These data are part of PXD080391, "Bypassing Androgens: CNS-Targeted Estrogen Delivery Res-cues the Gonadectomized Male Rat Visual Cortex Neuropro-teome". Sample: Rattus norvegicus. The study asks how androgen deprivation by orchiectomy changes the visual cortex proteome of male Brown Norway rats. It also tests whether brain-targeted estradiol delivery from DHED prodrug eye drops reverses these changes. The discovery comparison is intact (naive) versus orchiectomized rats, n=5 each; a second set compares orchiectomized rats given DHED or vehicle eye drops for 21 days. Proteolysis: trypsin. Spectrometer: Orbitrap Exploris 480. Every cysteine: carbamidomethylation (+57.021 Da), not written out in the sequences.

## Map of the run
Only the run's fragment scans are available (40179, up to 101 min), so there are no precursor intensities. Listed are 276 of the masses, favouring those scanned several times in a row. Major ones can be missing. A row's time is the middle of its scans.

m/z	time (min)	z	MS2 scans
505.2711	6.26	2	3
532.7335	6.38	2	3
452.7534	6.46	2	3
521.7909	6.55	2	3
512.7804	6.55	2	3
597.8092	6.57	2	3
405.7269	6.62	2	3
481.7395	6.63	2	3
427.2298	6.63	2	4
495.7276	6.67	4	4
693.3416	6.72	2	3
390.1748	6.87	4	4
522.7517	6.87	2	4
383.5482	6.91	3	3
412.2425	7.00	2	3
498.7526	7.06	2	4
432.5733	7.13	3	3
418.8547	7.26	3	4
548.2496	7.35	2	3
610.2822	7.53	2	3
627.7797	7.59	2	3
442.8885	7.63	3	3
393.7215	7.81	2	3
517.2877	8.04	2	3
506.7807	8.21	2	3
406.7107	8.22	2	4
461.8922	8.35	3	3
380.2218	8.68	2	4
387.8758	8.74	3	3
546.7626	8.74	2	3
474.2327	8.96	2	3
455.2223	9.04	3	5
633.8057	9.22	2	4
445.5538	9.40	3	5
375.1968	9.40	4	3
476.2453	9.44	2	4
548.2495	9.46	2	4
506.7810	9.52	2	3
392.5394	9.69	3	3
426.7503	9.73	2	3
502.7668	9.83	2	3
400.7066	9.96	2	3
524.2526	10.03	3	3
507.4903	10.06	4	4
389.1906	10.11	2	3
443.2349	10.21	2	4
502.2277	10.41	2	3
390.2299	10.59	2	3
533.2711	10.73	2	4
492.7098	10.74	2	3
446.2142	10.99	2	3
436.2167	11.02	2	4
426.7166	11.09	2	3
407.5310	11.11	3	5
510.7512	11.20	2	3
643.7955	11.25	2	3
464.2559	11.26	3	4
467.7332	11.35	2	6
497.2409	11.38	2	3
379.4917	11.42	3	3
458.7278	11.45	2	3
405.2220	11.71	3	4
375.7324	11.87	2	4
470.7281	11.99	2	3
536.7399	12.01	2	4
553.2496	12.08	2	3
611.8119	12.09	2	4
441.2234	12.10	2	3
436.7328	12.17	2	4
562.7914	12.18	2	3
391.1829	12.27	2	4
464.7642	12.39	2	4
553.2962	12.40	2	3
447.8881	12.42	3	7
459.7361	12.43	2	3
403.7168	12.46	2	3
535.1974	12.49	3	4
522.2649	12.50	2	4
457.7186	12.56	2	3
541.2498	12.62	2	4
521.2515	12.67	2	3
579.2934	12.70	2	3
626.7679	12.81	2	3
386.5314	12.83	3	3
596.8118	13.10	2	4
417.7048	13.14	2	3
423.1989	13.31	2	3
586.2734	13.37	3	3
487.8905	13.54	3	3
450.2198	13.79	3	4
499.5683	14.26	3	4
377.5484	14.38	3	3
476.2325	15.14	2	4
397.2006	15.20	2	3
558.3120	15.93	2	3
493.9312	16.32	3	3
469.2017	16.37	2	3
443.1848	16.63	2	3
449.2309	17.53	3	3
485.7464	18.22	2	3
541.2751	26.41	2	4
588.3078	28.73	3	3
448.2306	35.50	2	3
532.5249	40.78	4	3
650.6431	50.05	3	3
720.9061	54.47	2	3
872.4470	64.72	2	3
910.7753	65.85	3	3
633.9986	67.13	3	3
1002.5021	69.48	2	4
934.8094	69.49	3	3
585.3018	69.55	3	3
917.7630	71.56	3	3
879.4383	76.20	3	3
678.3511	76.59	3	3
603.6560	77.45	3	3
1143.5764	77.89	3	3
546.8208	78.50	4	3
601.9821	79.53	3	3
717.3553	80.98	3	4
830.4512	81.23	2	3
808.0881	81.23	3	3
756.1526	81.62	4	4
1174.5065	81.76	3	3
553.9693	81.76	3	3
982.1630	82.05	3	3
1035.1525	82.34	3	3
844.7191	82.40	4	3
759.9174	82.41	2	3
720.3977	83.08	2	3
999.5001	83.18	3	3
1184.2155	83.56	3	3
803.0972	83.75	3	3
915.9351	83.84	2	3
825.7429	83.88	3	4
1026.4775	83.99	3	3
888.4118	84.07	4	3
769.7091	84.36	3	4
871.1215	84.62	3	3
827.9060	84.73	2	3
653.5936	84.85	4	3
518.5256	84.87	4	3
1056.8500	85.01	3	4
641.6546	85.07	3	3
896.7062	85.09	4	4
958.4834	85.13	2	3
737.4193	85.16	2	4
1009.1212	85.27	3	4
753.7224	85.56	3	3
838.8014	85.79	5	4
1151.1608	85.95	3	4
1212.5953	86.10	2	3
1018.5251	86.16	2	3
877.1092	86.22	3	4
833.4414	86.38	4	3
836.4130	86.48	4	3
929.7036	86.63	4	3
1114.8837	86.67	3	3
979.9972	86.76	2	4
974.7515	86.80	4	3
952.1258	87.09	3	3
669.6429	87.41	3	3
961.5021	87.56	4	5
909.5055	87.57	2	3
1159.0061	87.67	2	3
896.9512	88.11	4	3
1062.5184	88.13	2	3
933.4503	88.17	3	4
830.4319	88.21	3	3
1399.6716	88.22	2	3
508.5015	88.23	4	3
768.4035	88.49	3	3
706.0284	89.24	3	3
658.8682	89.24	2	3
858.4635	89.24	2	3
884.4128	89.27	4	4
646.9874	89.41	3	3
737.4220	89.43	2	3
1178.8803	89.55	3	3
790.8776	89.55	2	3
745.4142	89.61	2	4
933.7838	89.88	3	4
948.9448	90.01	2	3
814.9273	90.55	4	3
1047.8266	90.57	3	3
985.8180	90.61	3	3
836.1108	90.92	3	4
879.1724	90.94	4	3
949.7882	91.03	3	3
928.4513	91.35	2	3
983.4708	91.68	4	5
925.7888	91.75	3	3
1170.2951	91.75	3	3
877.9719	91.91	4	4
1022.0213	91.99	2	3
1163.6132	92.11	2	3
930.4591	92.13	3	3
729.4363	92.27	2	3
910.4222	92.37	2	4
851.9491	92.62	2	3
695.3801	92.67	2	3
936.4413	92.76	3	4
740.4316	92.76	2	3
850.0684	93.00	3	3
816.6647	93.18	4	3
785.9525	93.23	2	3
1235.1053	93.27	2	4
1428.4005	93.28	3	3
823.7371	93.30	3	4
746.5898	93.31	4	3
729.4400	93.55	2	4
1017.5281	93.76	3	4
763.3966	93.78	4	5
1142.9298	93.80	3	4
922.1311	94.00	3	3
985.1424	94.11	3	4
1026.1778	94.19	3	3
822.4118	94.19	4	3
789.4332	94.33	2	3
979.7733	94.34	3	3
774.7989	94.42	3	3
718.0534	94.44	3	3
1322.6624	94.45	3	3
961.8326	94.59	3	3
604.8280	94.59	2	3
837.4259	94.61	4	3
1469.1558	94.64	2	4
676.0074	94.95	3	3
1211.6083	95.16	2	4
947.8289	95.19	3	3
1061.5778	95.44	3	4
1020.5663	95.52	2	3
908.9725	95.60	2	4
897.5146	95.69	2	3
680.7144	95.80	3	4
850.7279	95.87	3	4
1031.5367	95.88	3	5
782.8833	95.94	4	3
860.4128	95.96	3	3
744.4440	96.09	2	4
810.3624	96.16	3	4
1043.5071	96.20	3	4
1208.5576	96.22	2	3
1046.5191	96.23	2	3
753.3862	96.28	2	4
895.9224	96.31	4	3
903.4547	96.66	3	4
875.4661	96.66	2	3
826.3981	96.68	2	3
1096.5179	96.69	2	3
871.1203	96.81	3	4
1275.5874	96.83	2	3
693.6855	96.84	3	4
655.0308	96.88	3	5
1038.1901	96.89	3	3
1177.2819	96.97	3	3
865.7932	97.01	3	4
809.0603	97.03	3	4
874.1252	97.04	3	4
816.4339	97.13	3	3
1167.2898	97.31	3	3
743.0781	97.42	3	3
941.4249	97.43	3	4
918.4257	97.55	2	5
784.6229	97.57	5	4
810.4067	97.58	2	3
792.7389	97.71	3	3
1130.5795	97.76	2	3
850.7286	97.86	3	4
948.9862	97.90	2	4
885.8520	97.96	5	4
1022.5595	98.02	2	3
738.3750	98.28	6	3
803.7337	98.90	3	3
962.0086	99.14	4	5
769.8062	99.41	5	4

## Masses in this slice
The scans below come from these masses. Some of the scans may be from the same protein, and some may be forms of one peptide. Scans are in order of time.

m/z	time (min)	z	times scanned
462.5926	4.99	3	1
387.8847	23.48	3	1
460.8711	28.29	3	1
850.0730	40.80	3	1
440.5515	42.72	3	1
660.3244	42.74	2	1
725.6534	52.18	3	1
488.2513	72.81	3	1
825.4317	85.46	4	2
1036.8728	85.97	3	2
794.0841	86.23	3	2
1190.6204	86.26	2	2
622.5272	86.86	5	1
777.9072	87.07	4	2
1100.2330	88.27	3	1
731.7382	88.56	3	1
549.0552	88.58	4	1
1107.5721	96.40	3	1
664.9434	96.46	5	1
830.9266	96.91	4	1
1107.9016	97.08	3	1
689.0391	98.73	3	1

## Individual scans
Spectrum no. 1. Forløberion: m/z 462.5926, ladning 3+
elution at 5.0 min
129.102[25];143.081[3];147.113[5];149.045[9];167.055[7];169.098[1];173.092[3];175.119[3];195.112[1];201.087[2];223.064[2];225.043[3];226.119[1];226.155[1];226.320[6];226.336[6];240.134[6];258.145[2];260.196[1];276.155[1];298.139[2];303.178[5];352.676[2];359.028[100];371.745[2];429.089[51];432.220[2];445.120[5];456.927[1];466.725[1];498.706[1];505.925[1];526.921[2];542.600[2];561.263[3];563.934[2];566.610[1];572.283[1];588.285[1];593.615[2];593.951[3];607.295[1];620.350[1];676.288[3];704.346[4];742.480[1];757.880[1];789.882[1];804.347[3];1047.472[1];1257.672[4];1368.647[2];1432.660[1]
Labelled peaks:
- 147.113: y1
- 276.155: y2
- 607.295: y5
- 704.346: y6
- 352.676: y6++
- 1257.672: y11
- 226.155: b2
- 129.102: y1-H2O
- 258.145: y2-H2O
Leading candidate: KPAEKKPTTEEK (good, 90%)

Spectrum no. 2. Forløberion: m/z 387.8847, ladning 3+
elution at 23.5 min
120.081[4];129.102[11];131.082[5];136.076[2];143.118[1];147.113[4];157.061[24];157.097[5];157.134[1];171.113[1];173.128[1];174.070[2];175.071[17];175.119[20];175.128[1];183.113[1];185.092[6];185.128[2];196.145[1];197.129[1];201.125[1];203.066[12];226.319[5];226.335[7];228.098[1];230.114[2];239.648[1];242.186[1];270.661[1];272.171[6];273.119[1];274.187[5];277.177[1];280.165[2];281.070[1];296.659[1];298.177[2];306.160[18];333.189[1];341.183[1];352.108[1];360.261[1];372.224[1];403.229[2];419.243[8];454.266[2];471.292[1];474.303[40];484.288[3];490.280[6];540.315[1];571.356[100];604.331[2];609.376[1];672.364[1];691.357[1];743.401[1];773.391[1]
Labelled peaks:
- 175.119: y1
- 306.160: y2
- 419.243: y3
- 490.280: y4
- 691.357: y6
- 242.186: b2
- 471.292: b4
- 672.364: b6
- 743.401: b7
- 454.266: b4-NH3
- 540.315: b5-H2O
- 270.661: b5-H2O++
Leading candidate: KITQSNAIMR (firm, 99%)

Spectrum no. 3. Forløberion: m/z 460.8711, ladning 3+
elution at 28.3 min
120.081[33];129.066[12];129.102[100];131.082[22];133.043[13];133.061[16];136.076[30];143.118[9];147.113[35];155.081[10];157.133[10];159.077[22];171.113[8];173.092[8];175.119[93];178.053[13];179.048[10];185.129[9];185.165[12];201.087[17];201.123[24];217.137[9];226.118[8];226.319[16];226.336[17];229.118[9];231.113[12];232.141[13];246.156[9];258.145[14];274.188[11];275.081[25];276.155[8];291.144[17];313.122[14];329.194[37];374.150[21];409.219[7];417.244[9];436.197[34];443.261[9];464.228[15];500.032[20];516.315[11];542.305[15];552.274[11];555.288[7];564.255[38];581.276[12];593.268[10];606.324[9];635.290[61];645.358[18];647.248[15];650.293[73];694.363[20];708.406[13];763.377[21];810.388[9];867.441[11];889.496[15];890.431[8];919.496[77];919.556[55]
Labelled peaks:
- 175.119: y1
- 436.197: y3
- 564.255: y4
- 635.290: y5
- 275.081: b2
- 374.150: b3
- 647.248: b6
- 133.043: a1
Leading candidate: CNVSEGVAQCTR (firm, 99%)

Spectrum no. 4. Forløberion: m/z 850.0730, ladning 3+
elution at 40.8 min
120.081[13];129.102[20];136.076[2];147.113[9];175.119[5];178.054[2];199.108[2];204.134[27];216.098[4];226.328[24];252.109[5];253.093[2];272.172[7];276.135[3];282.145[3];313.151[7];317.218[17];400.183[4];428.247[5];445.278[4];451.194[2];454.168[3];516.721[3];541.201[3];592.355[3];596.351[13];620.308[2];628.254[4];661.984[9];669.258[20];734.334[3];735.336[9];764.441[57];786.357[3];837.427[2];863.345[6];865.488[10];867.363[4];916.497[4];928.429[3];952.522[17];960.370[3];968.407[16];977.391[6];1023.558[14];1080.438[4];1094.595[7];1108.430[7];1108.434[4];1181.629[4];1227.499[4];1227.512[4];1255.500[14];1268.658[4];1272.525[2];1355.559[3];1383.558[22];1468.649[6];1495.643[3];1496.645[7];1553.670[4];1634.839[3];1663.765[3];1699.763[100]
Labelled peaks:
- 175.119: y1
- 272.172: y2
- 596.351: y5
- 764.441: y7
- 865.488: y8
- 952.522: y9
- 1023.558: y10
- 1094.595: y11
- 1181.629: y12
- 1268.658: y13
- 252.109: b2
- 454.168: b4
- 541.201: b5
- 669.258: b6
- 867.363: b8
- 968.407: b9
- 313.151: internal-SQP
- 400.183: internal-SSQP
Leading candidate: NHDSSQPTTPSQSSAASTPAPNLPR (firm, 99%)
Further peaks fit a co-eluting peptide: QSSSSRDDNMFQIGK [z=2] - y1 147.113, y2 204.134, b2 216.098, y3 317.218, y4 445.278, y7 837.427, b8 863.345, b9 977.391, b10 1108.434, b11 1255.500, b12 1383.558, b13 1496.645, b14 1553.670

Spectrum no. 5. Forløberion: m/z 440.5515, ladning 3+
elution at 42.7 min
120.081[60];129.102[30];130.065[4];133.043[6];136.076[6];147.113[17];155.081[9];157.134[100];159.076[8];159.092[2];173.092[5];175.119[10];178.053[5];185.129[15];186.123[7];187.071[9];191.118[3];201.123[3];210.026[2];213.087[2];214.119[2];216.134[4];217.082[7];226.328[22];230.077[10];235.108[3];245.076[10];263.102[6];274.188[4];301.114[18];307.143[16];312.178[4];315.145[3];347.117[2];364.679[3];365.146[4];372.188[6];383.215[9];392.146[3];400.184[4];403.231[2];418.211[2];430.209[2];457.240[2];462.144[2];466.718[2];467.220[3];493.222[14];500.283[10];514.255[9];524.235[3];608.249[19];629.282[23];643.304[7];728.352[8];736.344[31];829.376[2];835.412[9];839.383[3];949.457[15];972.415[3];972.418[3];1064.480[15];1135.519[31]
Labelled peaks:
- 147.113: y1
- 307.143: y2
- 493.222: y3
- 608.249: y4
- 736.344: y5
- 835.412: y6
- 418.211: y6++
- 949.457: y7
- 1064.480: y8
- 1135.519: y9
- 185.129: b2
- 129.102: y1-H2O
- 466.718: y7-NH3++
- 524.235: y8-NH3++
- 467.220: b5-H2O
- 157.134: a2
- 159.076: internal-AD-CO
- 186.123: internal-NV-CO
- 187.071: internal-AD
- 214.119: internal-NV
- 230.077: internal-DN
- 301.114: internal-ADN
- 347.117: internal-WC
- 400.184: internal-ADNV
- 430.209: internal-KDW
- 457.240: internal-DNVK
- 462.144: internal-DWC
- 133.043: imm(C(cam))
- 159.092: imm(W)
Leading candidate: AIADNVKDWCK (firm, 99%)
Further peaks fit a co-eluting peptide: EAFDEVDMAHR [z=3] - y1 175.119, y2 312.178, y3 383.215, y4 514.255, y5 629.282, y6 728.352, y8 972.418

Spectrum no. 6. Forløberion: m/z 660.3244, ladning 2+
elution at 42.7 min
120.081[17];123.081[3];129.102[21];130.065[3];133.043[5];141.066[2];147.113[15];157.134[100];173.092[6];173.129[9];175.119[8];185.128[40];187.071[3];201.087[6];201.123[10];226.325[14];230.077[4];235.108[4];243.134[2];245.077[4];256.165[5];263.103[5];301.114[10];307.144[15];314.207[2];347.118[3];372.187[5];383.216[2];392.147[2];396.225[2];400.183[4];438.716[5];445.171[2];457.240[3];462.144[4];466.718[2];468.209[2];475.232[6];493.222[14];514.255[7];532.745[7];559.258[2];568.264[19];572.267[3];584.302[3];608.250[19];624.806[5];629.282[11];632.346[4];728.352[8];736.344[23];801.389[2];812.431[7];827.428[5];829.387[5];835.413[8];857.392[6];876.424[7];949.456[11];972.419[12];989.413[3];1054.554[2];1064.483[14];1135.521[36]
The same neutral mass as scan 5, at another charge and at about the same time. Recurring here: scan 5's y2, y3, y4, y5, y6, y7, y8 and y9.
Labelled peaks:
- 147.113: y1
- 307.144: y2
- 493.222: y3
- 608.250: y4
- 736.344: y5
- 835.413: y6
- 949.456: y7
- 475.232: y7++
- 1064.483: y8
- 532.745: y8++
- 1135.521: y9
- 568.264: y9++
- 624.806: y10++
- 185.128: b2
- 256.165: b3
- 584.302: b6
- 827.428: b8
- 129.102: y1-H2O
- 466.718: y7-NH3++
- 559.258: y9-H2O++
- 468.209: b5-NH3
- 157.134: a2
- 187.071: internal-AD
- 230.077: internal-DN
- 301.114: internal-ADN
- 347.118: internal-WC
- 400.183: internal-ADNV
- 457.240: internal-DNVK
- 462.144: internal-DWC
- 133.043: imm(C(cam))
Leading candidate: AIADNVKDWCK (firm, 99%)
Further peaks fit a co-eluting peptide: EAFDEVDMAHR [z=2] - y1 175.119, b2 201.087, y3 383.216, y4 514.255, y5 629.282, y6 728.352, y7 857.392, y8 972.419

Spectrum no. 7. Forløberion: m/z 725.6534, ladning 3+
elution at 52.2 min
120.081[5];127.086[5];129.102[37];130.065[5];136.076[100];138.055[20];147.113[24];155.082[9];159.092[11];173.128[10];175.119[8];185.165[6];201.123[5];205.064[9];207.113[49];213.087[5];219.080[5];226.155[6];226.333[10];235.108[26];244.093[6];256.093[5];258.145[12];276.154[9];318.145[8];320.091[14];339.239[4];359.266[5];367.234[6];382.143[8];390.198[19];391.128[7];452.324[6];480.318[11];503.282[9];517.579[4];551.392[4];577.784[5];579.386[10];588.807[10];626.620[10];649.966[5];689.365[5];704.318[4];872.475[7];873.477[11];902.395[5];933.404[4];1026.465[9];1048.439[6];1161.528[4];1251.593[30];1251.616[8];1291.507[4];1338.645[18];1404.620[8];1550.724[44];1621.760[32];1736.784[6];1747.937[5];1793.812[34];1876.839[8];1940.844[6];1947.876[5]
Labelled peaks:
- 147.113: y1
- 276.154: y2
- 390.198: y3
- 503.282: y4
- 689.365: y5
- 1338.645: y10
- 1550.724: y12
- 1621.760: y13
- 1736.784: y14
- 1793.812: y15
- 1940.844: y16
- 235.108: b2
- 382.143: b3
- 129.102: y1-H2O
- 258.145: y2-H2O
- 1876.839: y16-CH4SO
- 1947.876: y17-CH4SO
- 318.145: b3-CH4SO
- 207.113: a2
- 704.318: parent-CH4SO+++
- 205.064: internal-M[Oxidation]G
- 213.087: internal-PD
- 219.080: internal-AM[Oxidation]
- 244.093: internal-NE
- 320.091: internal-M[Oxidation]GD
- 391.128: internal-AM[Oxidation]GD
- 136.076: imm(Y)
- 159.092: imm(W)
Leading candidate: YAM[Oxidation]GDAPDYDRSQWLNEK (firm, 99%)

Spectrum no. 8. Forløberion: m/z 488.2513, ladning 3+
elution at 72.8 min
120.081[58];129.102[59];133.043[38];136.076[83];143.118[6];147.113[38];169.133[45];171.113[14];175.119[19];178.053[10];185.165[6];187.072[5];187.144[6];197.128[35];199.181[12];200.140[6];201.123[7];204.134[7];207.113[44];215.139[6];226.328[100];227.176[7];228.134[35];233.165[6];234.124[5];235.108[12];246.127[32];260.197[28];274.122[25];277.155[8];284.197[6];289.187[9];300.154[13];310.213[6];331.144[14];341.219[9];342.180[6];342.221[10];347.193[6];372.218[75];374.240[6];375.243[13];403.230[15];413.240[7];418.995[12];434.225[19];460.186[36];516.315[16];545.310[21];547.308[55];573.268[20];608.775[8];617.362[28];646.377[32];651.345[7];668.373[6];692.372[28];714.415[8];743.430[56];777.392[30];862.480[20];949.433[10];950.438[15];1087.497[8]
Labelled peaks:
- 147.113: y1
- 289.187: y3
- 403.230: y4
- 516.315: y5
- 617.362: y6
- 777.392: y7
- 274.122: b2
- 331.144: b3
- 460.186: b4
- 573.268: b5
- 129.102: y1-H2O
- 200.140: y2-H2O
- 201.123: y2-NH3
- 133.043: a1
- 246.127: a2
- 300.154: internal-LGE
- 413.240: internal-LGEL
Leading candidate: CLGELICTLNAAK (firm, 99%)

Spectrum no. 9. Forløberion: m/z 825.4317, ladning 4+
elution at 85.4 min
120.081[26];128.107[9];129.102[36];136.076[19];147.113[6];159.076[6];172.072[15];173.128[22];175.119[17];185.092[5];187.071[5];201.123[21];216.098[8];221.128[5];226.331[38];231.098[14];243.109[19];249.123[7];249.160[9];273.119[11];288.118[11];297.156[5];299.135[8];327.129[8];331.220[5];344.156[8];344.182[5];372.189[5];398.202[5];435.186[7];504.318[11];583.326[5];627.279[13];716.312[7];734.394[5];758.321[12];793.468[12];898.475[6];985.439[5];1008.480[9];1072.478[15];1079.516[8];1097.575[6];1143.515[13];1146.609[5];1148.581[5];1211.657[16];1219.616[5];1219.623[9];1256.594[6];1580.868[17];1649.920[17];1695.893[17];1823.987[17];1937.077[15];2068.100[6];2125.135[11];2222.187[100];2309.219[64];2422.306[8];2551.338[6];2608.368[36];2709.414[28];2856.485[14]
Labelled peaks:
- 175.119: y1
- 331.220: y2
- 734.394: y13++
- 1580.868: y14
- 1695.893: y15
- 1823.987: y16
- 1937.077: y17
- 2068.100: y18
- 2125.135: y19
- 2222.187: y20
- 2309.219: y21
- 2422.306: y22
- 1211.657: y22++
- 2551.338: y23
- 2608.368: y24
- 2709.414: y25
- 2856.485: y26
- 201.123: b2
- 372.189: b4
- 1146.609: y21-NH3++
- 297.156: b3-H2O
- 173.128: a2
- 159.076: internal-TG
- 172.072: internal-NG
- 185.092: internal-SP
- 187.071: internal-GE
- 216.098: internal-TN
- 221.128: internal-FT-CO
- 243.109: internal-NGA
- 249.123: internal-FT
- 273.119: internal-TNG
- 288.118: internal-TGE
- 344.156: internal-TNGA
- 435.186: internal-FTGE
- 120.081: imm(F)
Leading candidate: VTNGAFTGEISPGMIKDLGATWVVLGHSERR (firm, 99%)
Further peaks fit a co-eluting peptide: IYKVPSTETEALASNLMGM[Oxidation]FEK [z=3] - y1 147.113, b4 504.318, y5 627.279, y6 758.321, y9 1072.478, y10 1143.515, b10 1148.581, b11 1219.623, y11 1256.594

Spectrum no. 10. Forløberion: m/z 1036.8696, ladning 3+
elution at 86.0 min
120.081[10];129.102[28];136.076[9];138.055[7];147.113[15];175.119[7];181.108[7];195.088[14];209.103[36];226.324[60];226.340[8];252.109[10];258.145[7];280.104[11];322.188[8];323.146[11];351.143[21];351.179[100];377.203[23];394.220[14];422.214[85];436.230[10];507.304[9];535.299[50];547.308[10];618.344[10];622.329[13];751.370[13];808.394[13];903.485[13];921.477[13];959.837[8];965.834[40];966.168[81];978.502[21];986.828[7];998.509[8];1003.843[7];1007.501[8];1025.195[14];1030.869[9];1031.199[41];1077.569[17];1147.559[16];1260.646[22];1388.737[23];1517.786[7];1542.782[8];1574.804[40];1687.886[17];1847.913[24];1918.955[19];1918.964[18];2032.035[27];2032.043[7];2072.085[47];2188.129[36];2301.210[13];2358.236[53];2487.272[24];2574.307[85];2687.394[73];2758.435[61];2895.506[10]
Labelled peaks:
- 147.113: y1
- 377.203: y3
- 547.308: y5
- 618.344: y6
- 903.485: y8
- 1147.559: y10
- 1260.646: y11
- 1388.737: y12
- 1517.786: y13
- 1574.804: y14
- 1687.886: y15
- 1847.913: y16
- 1918.955: y17
- 2032.035: y18
- 2188.129: y20
- 2301.210: y21
- 2358.236: y22
- 2487.272: y23
- 2574.307: y24
- 2687.394: y25
- 2758.435: y26
- 2895.506: y27
- 965.834: y27+++
- 1003.843: y28+++
- 351.179: b3
- 422.214: b4
- 535.299: b5
- 622.329: b6
- 751.370: b7
- 808.394: b8
- 921.477: b9
- 978.502: b10
- 1077.569: b11
- 129.102: y1-H2O
- 258.145: y2-H2O
- 394.220: a4
- 507.304: a5
- 1030.869: parent-H2O+++
- 1031.199: parent-NH3+++
- 181.108: internal-HA-CO
- 209.103: internal-HA
- 252.109: internal-NH
- 322.188: internal-HAL
- 323.146: internal-NHA
- 436.230: internal-NHAL
- 966.168: y27+++ M+1
Leading candidate: VNHALSEGLGVIACIGEKLDEREAGITEK (firm, 99%)

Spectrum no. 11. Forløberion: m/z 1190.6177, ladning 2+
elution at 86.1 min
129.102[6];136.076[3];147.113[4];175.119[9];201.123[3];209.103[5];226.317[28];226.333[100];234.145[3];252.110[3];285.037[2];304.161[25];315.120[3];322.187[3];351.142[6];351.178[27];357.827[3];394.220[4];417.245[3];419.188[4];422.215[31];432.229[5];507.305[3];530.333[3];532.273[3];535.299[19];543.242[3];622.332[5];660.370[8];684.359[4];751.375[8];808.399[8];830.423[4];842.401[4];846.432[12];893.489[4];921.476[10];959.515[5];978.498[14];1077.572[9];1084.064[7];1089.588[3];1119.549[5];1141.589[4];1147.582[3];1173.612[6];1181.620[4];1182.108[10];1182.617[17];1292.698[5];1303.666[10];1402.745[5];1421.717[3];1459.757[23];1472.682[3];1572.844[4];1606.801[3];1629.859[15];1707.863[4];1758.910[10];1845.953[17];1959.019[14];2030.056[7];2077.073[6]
Against scan 10, the neutral mass is about 728.37 Da lighter. Shared peaks include scan 10's b4, b5, b6, b7, b8, b9, b10 and b11. Moved by the same mass: scan 10's y8 to 175.119 (y1 here), y10 to 419.188 (y3 here), y11 to 532.273 (y4 here), y12 to 660.370 (y5 here), y14 to 846.432 (y7 here).
Labelled peaks:
- 175.119: y1
- 304.161: y2
- 419.188: y3
- 532.273: y4
- 660.370: y5
- 846.432: y7
- 959.515: y8
- 1119.549: y9
- 1303.666: y11
- 1402.745: y12
- 1459.757: y13
- 1572.844: y14
- 1629.859: y15
- 1758.910: y16
- 1845.953: y17
- 1959.019: y18
- 2030.056: y19
- 1084.064: y20++
- 351.178: b3
- 422.215: b4
- 535.299: b5
- 622.332: b6
- 751.375: b7
- 808.399: b8
- 921.476: b9
- 978.498: b10
- 1077.572: b11
- 1421.717: b14
- 2077.073: b20
- 394.220: a4
- 507.305: a5
- 893.489: a9
- 1181.620: parent-H2O++
- 1182.108: parent-NH3++
- 201.123: internal-LS
- 209.103: internal-HA
- 252.110: internal-NH
- 322.187: internal-HAL
- 1182.617: parent-NH3++ M+1
Leading candidate: VNHALSEGLGVIACIGEKLDER (firm, 99%)

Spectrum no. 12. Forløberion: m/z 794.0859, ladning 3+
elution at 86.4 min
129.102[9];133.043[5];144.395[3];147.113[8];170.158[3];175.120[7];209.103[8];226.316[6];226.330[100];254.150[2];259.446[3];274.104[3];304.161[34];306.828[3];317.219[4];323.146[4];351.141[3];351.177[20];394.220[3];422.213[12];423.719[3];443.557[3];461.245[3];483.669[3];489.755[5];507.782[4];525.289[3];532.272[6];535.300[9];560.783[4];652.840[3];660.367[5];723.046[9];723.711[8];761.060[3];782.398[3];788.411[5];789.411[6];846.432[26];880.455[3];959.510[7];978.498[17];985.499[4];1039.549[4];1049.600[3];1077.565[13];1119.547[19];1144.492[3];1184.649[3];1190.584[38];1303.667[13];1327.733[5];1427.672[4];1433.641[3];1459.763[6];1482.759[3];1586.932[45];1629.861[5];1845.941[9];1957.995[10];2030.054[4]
The same neutral mass as scan 11, at another charge and at about the same time. Shared peaks include that scan's y7, y8, y9, y11, y13, y15, y17 and y19.
Labelled peaks:
- 175.120: y1
- 304.161: y2
- 532.272: y4
- 660.367: y5
- 789.411: y6
- 846.432: y7
- 423.719: y7++
- 959.510: y8
- 1119.547: y9
- 1190.584: y10
- 1303.667: y11
- 1459.763: y13
- 1629.861: y15
- 1845.941: y17
- 2030.054: y19
- 723.046: y20+++
- 761.060: y21+++
- 351.177: b3
- 422.213: b4
- 535.300: b5
- 461.245: b9++
- 978.498: b10
- 489.755: b10++
- 1077.565: b11
- 394.220: a4
- 788.411: parent-NH3+++
- 209.103: internal-HA
- 274.104: internal-SEG
- 323.146: internal-NHA
- 133.043: imm(C(cam))
Leading candidate: VNHALSEGLGVIACIGEKLDER (good, 90%)

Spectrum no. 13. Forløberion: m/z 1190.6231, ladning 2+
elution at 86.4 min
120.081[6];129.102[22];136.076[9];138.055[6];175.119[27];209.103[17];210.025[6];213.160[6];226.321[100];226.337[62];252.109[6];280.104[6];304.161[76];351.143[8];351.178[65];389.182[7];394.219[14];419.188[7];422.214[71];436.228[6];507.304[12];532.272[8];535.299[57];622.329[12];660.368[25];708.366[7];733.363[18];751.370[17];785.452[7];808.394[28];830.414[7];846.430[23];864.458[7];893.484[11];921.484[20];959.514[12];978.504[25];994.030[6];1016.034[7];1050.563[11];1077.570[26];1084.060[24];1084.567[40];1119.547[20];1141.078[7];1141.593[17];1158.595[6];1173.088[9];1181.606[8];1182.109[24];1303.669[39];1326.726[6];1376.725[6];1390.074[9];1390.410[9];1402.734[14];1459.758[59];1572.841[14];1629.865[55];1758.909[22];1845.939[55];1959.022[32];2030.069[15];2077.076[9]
Same neutral mass as scan 12, in a different charge state and at about the same time. The peaks in common include that scan's y7, y8, y9, y11, y13, y15, y17 and y19.
Labelled peaks:
- 175.119: y1
- 304.161: y2
- 419.188: y3
- 532.272: y4
- 660.368: y5
- 846.430: y7
- 959.514: y8
- 1119.547: y9
- 1303.669: y11
- 1402.734: y12
- 1459.758: y13
- 1572.841: y14
- 1629.865: y15
- 1758.909: y16
- 1845.939: y17
- 1959.022: y18
- 2030.069: y19
- 1084.060: y20++
- 1141.078: y21++
- 351.178: b3
- 422.214: b4
- 535.299: b5
- 622.329: b6
- 751.370: b7
- 808.394: b8
- 921.484: b9
- 978.504: b10
- 1077.570: b11
- 2077.076: b20
- 733.363: b7-H2O
- 394.219: a4
- 507.304: a5
- 893.484: a9
- 1181.606: parent-H2O++
- 1182.109: parent-NH3++
- 209.103: internal-HA
- 213.160: internal-VI
- 252.109: internal-NH
- 436.228: internal-NHAL
- 1084.567: y20++ M+1
Leading candidate: VNHALSEGLGVIACIGEKLDER (firm, 99%)

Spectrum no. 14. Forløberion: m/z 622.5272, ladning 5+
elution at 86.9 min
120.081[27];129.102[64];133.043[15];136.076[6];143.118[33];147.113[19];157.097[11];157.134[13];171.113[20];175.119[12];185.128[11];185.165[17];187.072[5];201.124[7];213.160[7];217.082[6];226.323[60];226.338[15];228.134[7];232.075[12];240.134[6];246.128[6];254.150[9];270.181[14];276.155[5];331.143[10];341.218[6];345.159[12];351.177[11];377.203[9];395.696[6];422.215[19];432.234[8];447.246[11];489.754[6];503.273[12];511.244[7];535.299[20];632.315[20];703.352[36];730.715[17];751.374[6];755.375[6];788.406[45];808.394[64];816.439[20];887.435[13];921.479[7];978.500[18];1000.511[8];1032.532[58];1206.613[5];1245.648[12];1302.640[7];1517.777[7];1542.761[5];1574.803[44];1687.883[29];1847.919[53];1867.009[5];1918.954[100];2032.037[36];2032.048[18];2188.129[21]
Same neutral mass as scan 10, in a different charge state. Shared peaks include scan 10's y3, y13, y14, y15, y16, y17, y18 and y20.
Labelled peaks:
- 147.113: y1
- 276.155: y2
- 377.203: y3
- 1032.532: y9
- 1517.777: y13
- 1574.803: y14
- 1687.883: y15
- 1847.919: y16
- 1918.954: y17
- 2032.037: y18
- 2188.129: y20
- 351.177: b3
- 422.215: b4
- 535.299: b5
- 751.374: b7
- 808.394: b8
- 921.479: b9
- 978.500: b10
- 489.754: b10++
- 129.102: y1-H2O
- 395.696: b8-H2O++
- 157.097: internal-GV
- 157.134: internal-AL-CO
- 185.128: internal-AL
- 185.165: internal-VI-CO
- 187.072: internal-EG
- 201.124: internal-LS
- 213.160: internal-VI
- 217.082: internal-SE
- 228.134: internal-GLG
- 232.075: internal-AC
- 270.181: internal-LGV
- 341.218: internal-GVIA
- 345.159: internal-IAC
- 133.043: imm(C(cam))
Leading candidate: VNHALSEGLGVIACIGEKLDEREAGITEK (firm, 99%)
Further peaks fit a co-eluting peptide: AVCMLSNTTAIAEAWAR [z=3] - b2 171.113, y1 175.119, b3 331.143, y3 432.234, y4 503.273, y5 632.315, y6 703.352, y7 816.439

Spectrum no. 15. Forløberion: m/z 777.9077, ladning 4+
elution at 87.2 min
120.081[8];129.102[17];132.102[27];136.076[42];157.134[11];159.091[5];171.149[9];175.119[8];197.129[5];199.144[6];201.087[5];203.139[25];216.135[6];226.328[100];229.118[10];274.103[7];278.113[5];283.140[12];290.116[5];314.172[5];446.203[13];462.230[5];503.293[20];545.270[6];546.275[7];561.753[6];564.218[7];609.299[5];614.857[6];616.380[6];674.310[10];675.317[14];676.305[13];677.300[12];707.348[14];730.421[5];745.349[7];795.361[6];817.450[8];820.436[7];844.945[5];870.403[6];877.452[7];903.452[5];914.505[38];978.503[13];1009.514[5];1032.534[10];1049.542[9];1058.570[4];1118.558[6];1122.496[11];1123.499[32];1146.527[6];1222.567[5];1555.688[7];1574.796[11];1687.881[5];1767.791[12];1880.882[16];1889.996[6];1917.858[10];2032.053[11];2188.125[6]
The same neutral mass as scan 14, at another charge and at about the same time. The peaks in common include that scan's b10, y9, y14, y15, y18 and y20.
Labelled peaks:
- 1032.534: y9
- 1574.796: y14
- 1687.881: y15
- 2032.053: y18
- 2188.125: y20
- 978.503: b10
- 129.102: y1-H2O
- 903.452: b9-H2O
Leading candidate: VNHALSEGLGVIACIGEKLDEREAGITEK (tentative, 60%); alternatively another sequence or form (tentative, 40%)

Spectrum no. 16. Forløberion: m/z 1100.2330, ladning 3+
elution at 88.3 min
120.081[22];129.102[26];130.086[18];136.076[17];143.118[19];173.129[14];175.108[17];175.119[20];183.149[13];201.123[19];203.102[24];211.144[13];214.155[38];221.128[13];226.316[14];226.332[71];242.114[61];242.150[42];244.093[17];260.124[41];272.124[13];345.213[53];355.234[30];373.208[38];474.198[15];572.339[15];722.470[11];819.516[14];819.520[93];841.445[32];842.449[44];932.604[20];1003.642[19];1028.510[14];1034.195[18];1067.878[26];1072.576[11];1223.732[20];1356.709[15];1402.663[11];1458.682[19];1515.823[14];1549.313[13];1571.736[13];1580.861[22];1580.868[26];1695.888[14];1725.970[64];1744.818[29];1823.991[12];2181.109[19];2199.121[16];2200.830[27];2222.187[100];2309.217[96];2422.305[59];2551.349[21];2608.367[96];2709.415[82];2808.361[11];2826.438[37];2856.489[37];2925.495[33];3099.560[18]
Same neutral mass as scan 9, at another charge, but 3 min later. Shared peaks include that scan's y16, y20, y21, y22, y23, y24, y25 and y26.
Labelled peaks:
- 175.119: y1
- 1580.868: y14
- 1695.888: y15
- 1823.991: y16
- 2222.187: y20
- 2309.217: y21
- 2422.305: y22
- 2551.349: y23
- 2608.367: y24
- 2709.415: y25
- 2856.489: y26
- 201.123: b2
- 1458.682: b15-NH3
- 173.129: a2
- 242.114: internal-SPG
- 242.150: internal-LGA
- 120.081: imm(F)
Leading candidate: VTNGAFTGEISPGMIKDLGATWVVLGHSERR (good, 90%)

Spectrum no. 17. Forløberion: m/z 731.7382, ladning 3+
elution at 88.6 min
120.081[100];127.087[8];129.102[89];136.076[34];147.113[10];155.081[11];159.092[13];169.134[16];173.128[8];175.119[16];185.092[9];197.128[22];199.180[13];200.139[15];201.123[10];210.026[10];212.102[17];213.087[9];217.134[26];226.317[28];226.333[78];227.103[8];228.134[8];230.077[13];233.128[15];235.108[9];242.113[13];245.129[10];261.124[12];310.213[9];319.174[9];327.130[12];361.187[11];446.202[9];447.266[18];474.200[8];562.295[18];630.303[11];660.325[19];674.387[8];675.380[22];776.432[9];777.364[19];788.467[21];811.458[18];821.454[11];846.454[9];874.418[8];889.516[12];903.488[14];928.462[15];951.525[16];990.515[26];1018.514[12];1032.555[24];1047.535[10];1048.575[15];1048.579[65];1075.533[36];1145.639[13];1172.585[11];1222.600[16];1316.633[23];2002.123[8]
Labelled peaks:
- 147.113: y1
- 447.266: y4
- 562.295: y5
- 675.380: y6
- 788.467: y7
- 951.525: y8
- 1048.579: y9
- 674.387: b6
- 821.454: b7
- 1032.555: b9
- 1145.639: b10
- 129.102: y1-H2O
- 474.200: internal-DFPN
- 120.081: imm(F)
- 136.076: imm(Y)
Leading candidate: FKLGLDFPNLPYLIDGSRK (firm, 99%)

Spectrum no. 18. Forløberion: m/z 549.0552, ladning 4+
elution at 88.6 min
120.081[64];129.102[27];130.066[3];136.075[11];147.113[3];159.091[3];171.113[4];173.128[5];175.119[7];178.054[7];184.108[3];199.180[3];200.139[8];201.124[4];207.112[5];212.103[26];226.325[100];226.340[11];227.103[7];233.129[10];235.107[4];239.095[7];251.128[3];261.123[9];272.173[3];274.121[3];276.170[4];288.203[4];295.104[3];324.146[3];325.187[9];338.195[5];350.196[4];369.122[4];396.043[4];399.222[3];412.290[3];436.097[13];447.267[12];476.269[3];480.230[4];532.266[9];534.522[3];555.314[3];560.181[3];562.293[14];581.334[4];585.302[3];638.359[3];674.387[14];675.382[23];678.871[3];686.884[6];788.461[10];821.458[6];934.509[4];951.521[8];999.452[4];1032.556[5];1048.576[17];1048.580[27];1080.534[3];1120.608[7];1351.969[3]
Same neutral mass as scan 17, at another charge and at about the same time. Shared peaks include that scan's b9, y1, y4, y5, y6, y7, y8 and y9.
Labelled peaks:
- 147.113: y1
- 447.267: y4
- 562.293: y5
- 675.382: y6
- 338.195: y6++
- 788.461: y7
- 951.521: y8
- 476.269: y8++
- 1048.580: y9
- 350.196: y9+++
- 581.334: y10++
- 638.359: y11++
- 686.884: y12++
- 276.170: b2
- 674.387: b6
- 821.458: b7
- 1032.556: b9
- 129.102: y1-H2O
- 934.509: y8-NH3
- 325.187: internal-PNL
- 399.222: internal-LGLD
- 412.290: internal-KLGL
- 585.302: internal-PNLPY
- 120.081: imm(F)
- 136.075: imm(Y)
Leading candidate: FKLGLDFPNLPYLIDGSRK (firm, 99%)

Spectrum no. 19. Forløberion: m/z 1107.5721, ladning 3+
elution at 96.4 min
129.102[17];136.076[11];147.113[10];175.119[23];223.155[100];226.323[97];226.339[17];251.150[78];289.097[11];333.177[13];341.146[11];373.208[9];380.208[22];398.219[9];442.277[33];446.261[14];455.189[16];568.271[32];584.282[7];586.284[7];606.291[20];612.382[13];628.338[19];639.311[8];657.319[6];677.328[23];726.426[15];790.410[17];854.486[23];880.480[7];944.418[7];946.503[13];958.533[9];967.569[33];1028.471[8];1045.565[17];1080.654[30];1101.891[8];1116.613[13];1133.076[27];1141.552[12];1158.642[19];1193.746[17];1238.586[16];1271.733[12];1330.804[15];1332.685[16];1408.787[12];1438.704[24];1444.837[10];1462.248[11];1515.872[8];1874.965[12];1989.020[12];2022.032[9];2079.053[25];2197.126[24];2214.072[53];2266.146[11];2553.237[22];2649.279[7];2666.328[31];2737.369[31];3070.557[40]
Labelled peaks:
- 147.113: y1
- 333.177: y3
- 446.261: y4
- 606.291: y5
- 677.328: y6
- 790.410: y7
- 946.503: y9
- 1116.613: y11
- 1332.685: y13
- 1462.248: y28++
- 3070.557: y29
- 251.150: b2
- 398.219: b3
- 584.282: b5
- 1028.471: b9
- 1141.552: b10
- 1989.020: b18
- 129.102: y1-H2O
- 380.208: b3-H2O
- 223.155: a2
- 1101.891: parent-NH3+++
Leading candidate: HIFGESDELIGQKVNHALSEGLGVIACIGEK (good, 90%)
Further peaks fit a co-eluting peptide: ETGANLAICQWGFDDEANHLLLQNGLPAVR [z=3] - y1 175.119, y4 442.277, b6 586.284, y6 612.382, b7 657.319, y7 726.426, y8 854.486, y9 967.569, y10 1080.654, y12 1330.804, y13 1444.837, y14 1515.872, y17 1874.965, y18 2022.032, y19 2079.053, y22 2553.237, y23 2666.328, y24 2737.369

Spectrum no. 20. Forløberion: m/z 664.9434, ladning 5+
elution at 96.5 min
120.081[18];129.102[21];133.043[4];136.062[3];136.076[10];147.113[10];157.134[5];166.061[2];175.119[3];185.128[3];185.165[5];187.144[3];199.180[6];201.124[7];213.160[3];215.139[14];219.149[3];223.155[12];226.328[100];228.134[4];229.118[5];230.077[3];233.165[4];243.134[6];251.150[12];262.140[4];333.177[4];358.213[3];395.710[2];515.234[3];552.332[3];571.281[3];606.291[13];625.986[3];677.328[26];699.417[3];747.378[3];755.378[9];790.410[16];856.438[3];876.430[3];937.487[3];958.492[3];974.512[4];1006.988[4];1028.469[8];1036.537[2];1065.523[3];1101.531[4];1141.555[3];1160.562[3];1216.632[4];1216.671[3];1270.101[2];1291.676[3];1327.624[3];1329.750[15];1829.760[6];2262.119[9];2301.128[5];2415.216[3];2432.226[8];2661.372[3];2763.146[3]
Same neutral mass as scan 19, in a different charge state and at about the same time. Shared peaks include that scan's b2, b9, b10, y1, y3, y5, y6 and y7.
Labelled peaks:
- 147.113: y1
- 333.177: y3
- 606.291: y5
- 677.328: y6
- 790.410: y7
- 395.710: y7++
- 251.150: b2
- 1028.469: b9
- 1141.555: b10
- 571.281: b10++
- 625.986: b17+++
- 2262.119: b21
- 2432.226: b23
- 129.102: y1-H2O
- 2415.216: b23-NH3
- 223.155: a2
- 228.134: internal-GLG
- 120.081: imm(F)
- 133.043: imm(C(cam))
Leading candidate: HIFGESDELIGQKVNHALSEGLGVIACIGEK (good, 90%)

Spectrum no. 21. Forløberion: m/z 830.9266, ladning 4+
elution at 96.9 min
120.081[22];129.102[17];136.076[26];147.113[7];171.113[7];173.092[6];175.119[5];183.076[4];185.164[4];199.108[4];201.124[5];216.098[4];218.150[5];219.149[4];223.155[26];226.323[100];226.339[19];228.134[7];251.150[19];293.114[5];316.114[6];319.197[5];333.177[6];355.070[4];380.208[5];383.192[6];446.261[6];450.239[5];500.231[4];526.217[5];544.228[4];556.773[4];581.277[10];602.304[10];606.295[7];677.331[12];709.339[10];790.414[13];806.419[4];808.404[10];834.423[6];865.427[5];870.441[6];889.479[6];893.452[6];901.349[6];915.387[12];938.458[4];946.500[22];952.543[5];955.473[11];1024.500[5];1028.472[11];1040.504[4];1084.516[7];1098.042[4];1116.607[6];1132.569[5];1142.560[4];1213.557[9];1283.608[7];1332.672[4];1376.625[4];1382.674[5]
The same neutral mass as scan 20, in a different charge state and at about the same time. Shared peaks include that scan's b2, b9, y1, y3, y5, y6 and y7.
Labelled peaks:
- 147.113: y1
- 333.177: y3
- 446.261: y4
- 606.295: y5
- 677.331: y6
- 790.414: y7
- 889.479: y8
- 946.500: y9
- 1116.607: y11
- 1332.672: y13
- 251.150: b2
- 915.387: b8
- 1028.472: b9
- 834.423: b15++
- 602.304: b16+++
- 938.458: b17++
- 129.102: y1-H2O
- 380.208: b3-H2O
- 223.155: a2
- 228.134: internal-GLG
- 120.081: imm(F)
Leading candidate: HIFGESDELIGQKVNHALSEGLGVIACIGEK (firm, 99%)

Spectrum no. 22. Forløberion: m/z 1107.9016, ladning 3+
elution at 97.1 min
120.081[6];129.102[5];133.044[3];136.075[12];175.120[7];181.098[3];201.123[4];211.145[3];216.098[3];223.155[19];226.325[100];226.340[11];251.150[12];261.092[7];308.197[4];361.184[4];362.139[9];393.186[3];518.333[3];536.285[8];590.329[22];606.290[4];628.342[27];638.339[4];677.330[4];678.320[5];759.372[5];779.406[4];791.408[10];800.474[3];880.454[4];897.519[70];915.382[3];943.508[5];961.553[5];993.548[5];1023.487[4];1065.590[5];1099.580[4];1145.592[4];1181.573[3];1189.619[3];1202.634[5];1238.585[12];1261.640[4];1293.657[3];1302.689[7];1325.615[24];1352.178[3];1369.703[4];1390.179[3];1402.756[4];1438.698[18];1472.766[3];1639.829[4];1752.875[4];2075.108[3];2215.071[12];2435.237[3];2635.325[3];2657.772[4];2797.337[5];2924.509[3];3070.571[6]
Labelled peaks:
- 606.290: y5
- 677.330: y6
- 3070.571: y29
- 251.150: b2
- 915.382: b8
- 129.102: y1-H2O
- 1099.580: y11-NH3
- 223.155: a2
- 120.081: imm(F)
- 133.044: imm(C(cam))
Leading candidate: HIFGESDELIGQKVNHALSEGLGVIACIGEK via the M+1 peak (speculative, 25%); alternatively HIFGESDELIGQKVN[Deamidated]HALSEGLGVIACIGEK (speculative, 20%); alternatively HIFGESDELIGQ[Deamidated]KVNHALSEGLGVIACIGEK (speculative, 5%); alternatively another sequence or form (tentative, 50%)

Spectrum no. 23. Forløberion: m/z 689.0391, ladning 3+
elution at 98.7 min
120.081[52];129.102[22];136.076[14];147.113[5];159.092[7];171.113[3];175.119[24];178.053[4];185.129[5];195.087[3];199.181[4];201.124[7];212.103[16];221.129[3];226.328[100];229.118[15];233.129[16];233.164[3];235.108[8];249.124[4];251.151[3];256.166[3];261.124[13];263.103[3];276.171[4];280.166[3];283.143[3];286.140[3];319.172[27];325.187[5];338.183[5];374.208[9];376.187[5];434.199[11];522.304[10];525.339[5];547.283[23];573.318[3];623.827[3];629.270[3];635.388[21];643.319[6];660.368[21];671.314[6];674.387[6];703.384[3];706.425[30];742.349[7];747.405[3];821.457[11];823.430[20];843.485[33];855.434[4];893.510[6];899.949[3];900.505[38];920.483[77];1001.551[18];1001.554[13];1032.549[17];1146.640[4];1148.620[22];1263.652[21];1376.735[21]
Against scan 18, the neutral mass is about 128.10 Da lighter. Shared peaks include scan 18's b2, b6, b7 and b9. Moved by the same mass: scan 18's y4 to 319.172 (y3 here), y5 to 434.199 (y4 here), y6 to 547.283 (y5 here), y7 to 660.368 (y6 here), y8 to 823.430 (y7 here).
Labelled peaks:
- 175.119: y1
- 319.172: y3
- 434.199: y4
- 547.283: y5
- 660.368: y6
- 823.430: y7
- 920.483: y8
- 276.171: b2
- 674.387: b6
- 821.457: b7
- 1032.549: b9
- 573.318: b10++
- 703.384: b12++
- 900.505: b8-H2O
- 171.113: internal-LG
- 201.124: internal-LD-CO
- 212.103: internal-PN
- 229.118: internal-LD
- 233.129: internal-PY-CO
- 235.108: internal-DF-CO
- 261.124: internal-PY
- 263.103: internal-DF
- 286.140: internal-GLD
- 325.187: internal-PNL
- 374.208: internal-LPY
- 376.187: internal-LDF
- 120.081: imm(F)
- 136.076: imm(Y)
Leading candidate: FKLGLDFPNLPYLIDGSR (firm, 99%)

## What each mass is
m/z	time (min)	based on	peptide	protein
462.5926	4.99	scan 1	KPAEKKPTTEEK	Rpl4
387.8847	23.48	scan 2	KITQSNAIMR	Gstm1
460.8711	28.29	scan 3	CNVSEGVAQCTR	Tpi1
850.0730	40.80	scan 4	NHDSSQPTTPSQSSAASTPAPNLPR	Mvb12b
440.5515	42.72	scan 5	AIADNVKDWCK	Tpi1
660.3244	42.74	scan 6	AIADNVKDWCK	Tpi1
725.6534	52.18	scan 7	YAM[Oxidation]GDAPDYDRSQWLNEK	Gstm1
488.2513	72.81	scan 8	CLGELICTLNAAK	Tpi1
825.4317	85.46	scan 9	VTNGAFTGEISPGMIKDLGATWVVLGHSERR	Tpi1
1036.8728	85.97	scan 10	VNHALSEGLGVIACIGEKLDEREAGITEK	Tpi1
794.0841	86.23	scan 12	VNHALSEGLGVIACIGEKLDER	Tpi1
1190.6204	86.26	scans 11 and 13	VNHALSEGLGVIACIGEKLDER	Tpi1
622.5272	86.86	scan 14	VNHALSEGLGVIACIGEKLDEREAGITEK	Tpi1
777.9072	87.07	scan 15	VNHALSEGLGVIACIGEKLDEREAGITEK (uncertain)	Tpi1, if the peptide is right
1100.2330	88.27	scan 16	VTNGAFTGEISPGMIKDLGATWVVLGHSERR	Tpi1
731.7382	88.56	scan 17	FKLGLDFPNLPYLIDGSRK	Gstm1
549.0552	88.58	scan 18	FKLGLDFPNLPYLIDGSRK	Gstm1
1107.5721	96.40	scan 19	HIFGESDELIGQKVNHALSEGLGVIACIGEK	Tpi1
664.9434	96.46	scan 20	HIFGESDELIGQKVNHALSEGLGVIACIGEK	Tpi1
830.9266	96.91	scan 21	HIFGESDELIGQKVNHALSEGLGVIACIGEK	Tpi1
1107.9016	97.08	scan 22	HIFGESDELIGQKVNHALSEGLGVIACIGEK via the M+1 peak (only a guess)	Tpi1, if the peptide is right
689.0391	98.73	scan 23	FKLGLDFPNLPYLIDGSR	Gstm1

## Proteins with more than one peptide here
- Scans 2, 7, 17, 18 and 23: 4 peptides of Glutathione S-transferase Mu 1 (Gstm1, P04905). These scans cover residues 33-78 of its 218 residues.
- Scans 3, 5, 6, 8, 9, 10, 11, 12, 13, 14, 16, 19, 20 and 21: 7 peptides of Triosephosphate isomerase (Tpi1, P48500). These scans cover residues 21-33, 70-142, 150-160 and 195-206 of its 249 residues. Scans 15 and 22 may belong here too.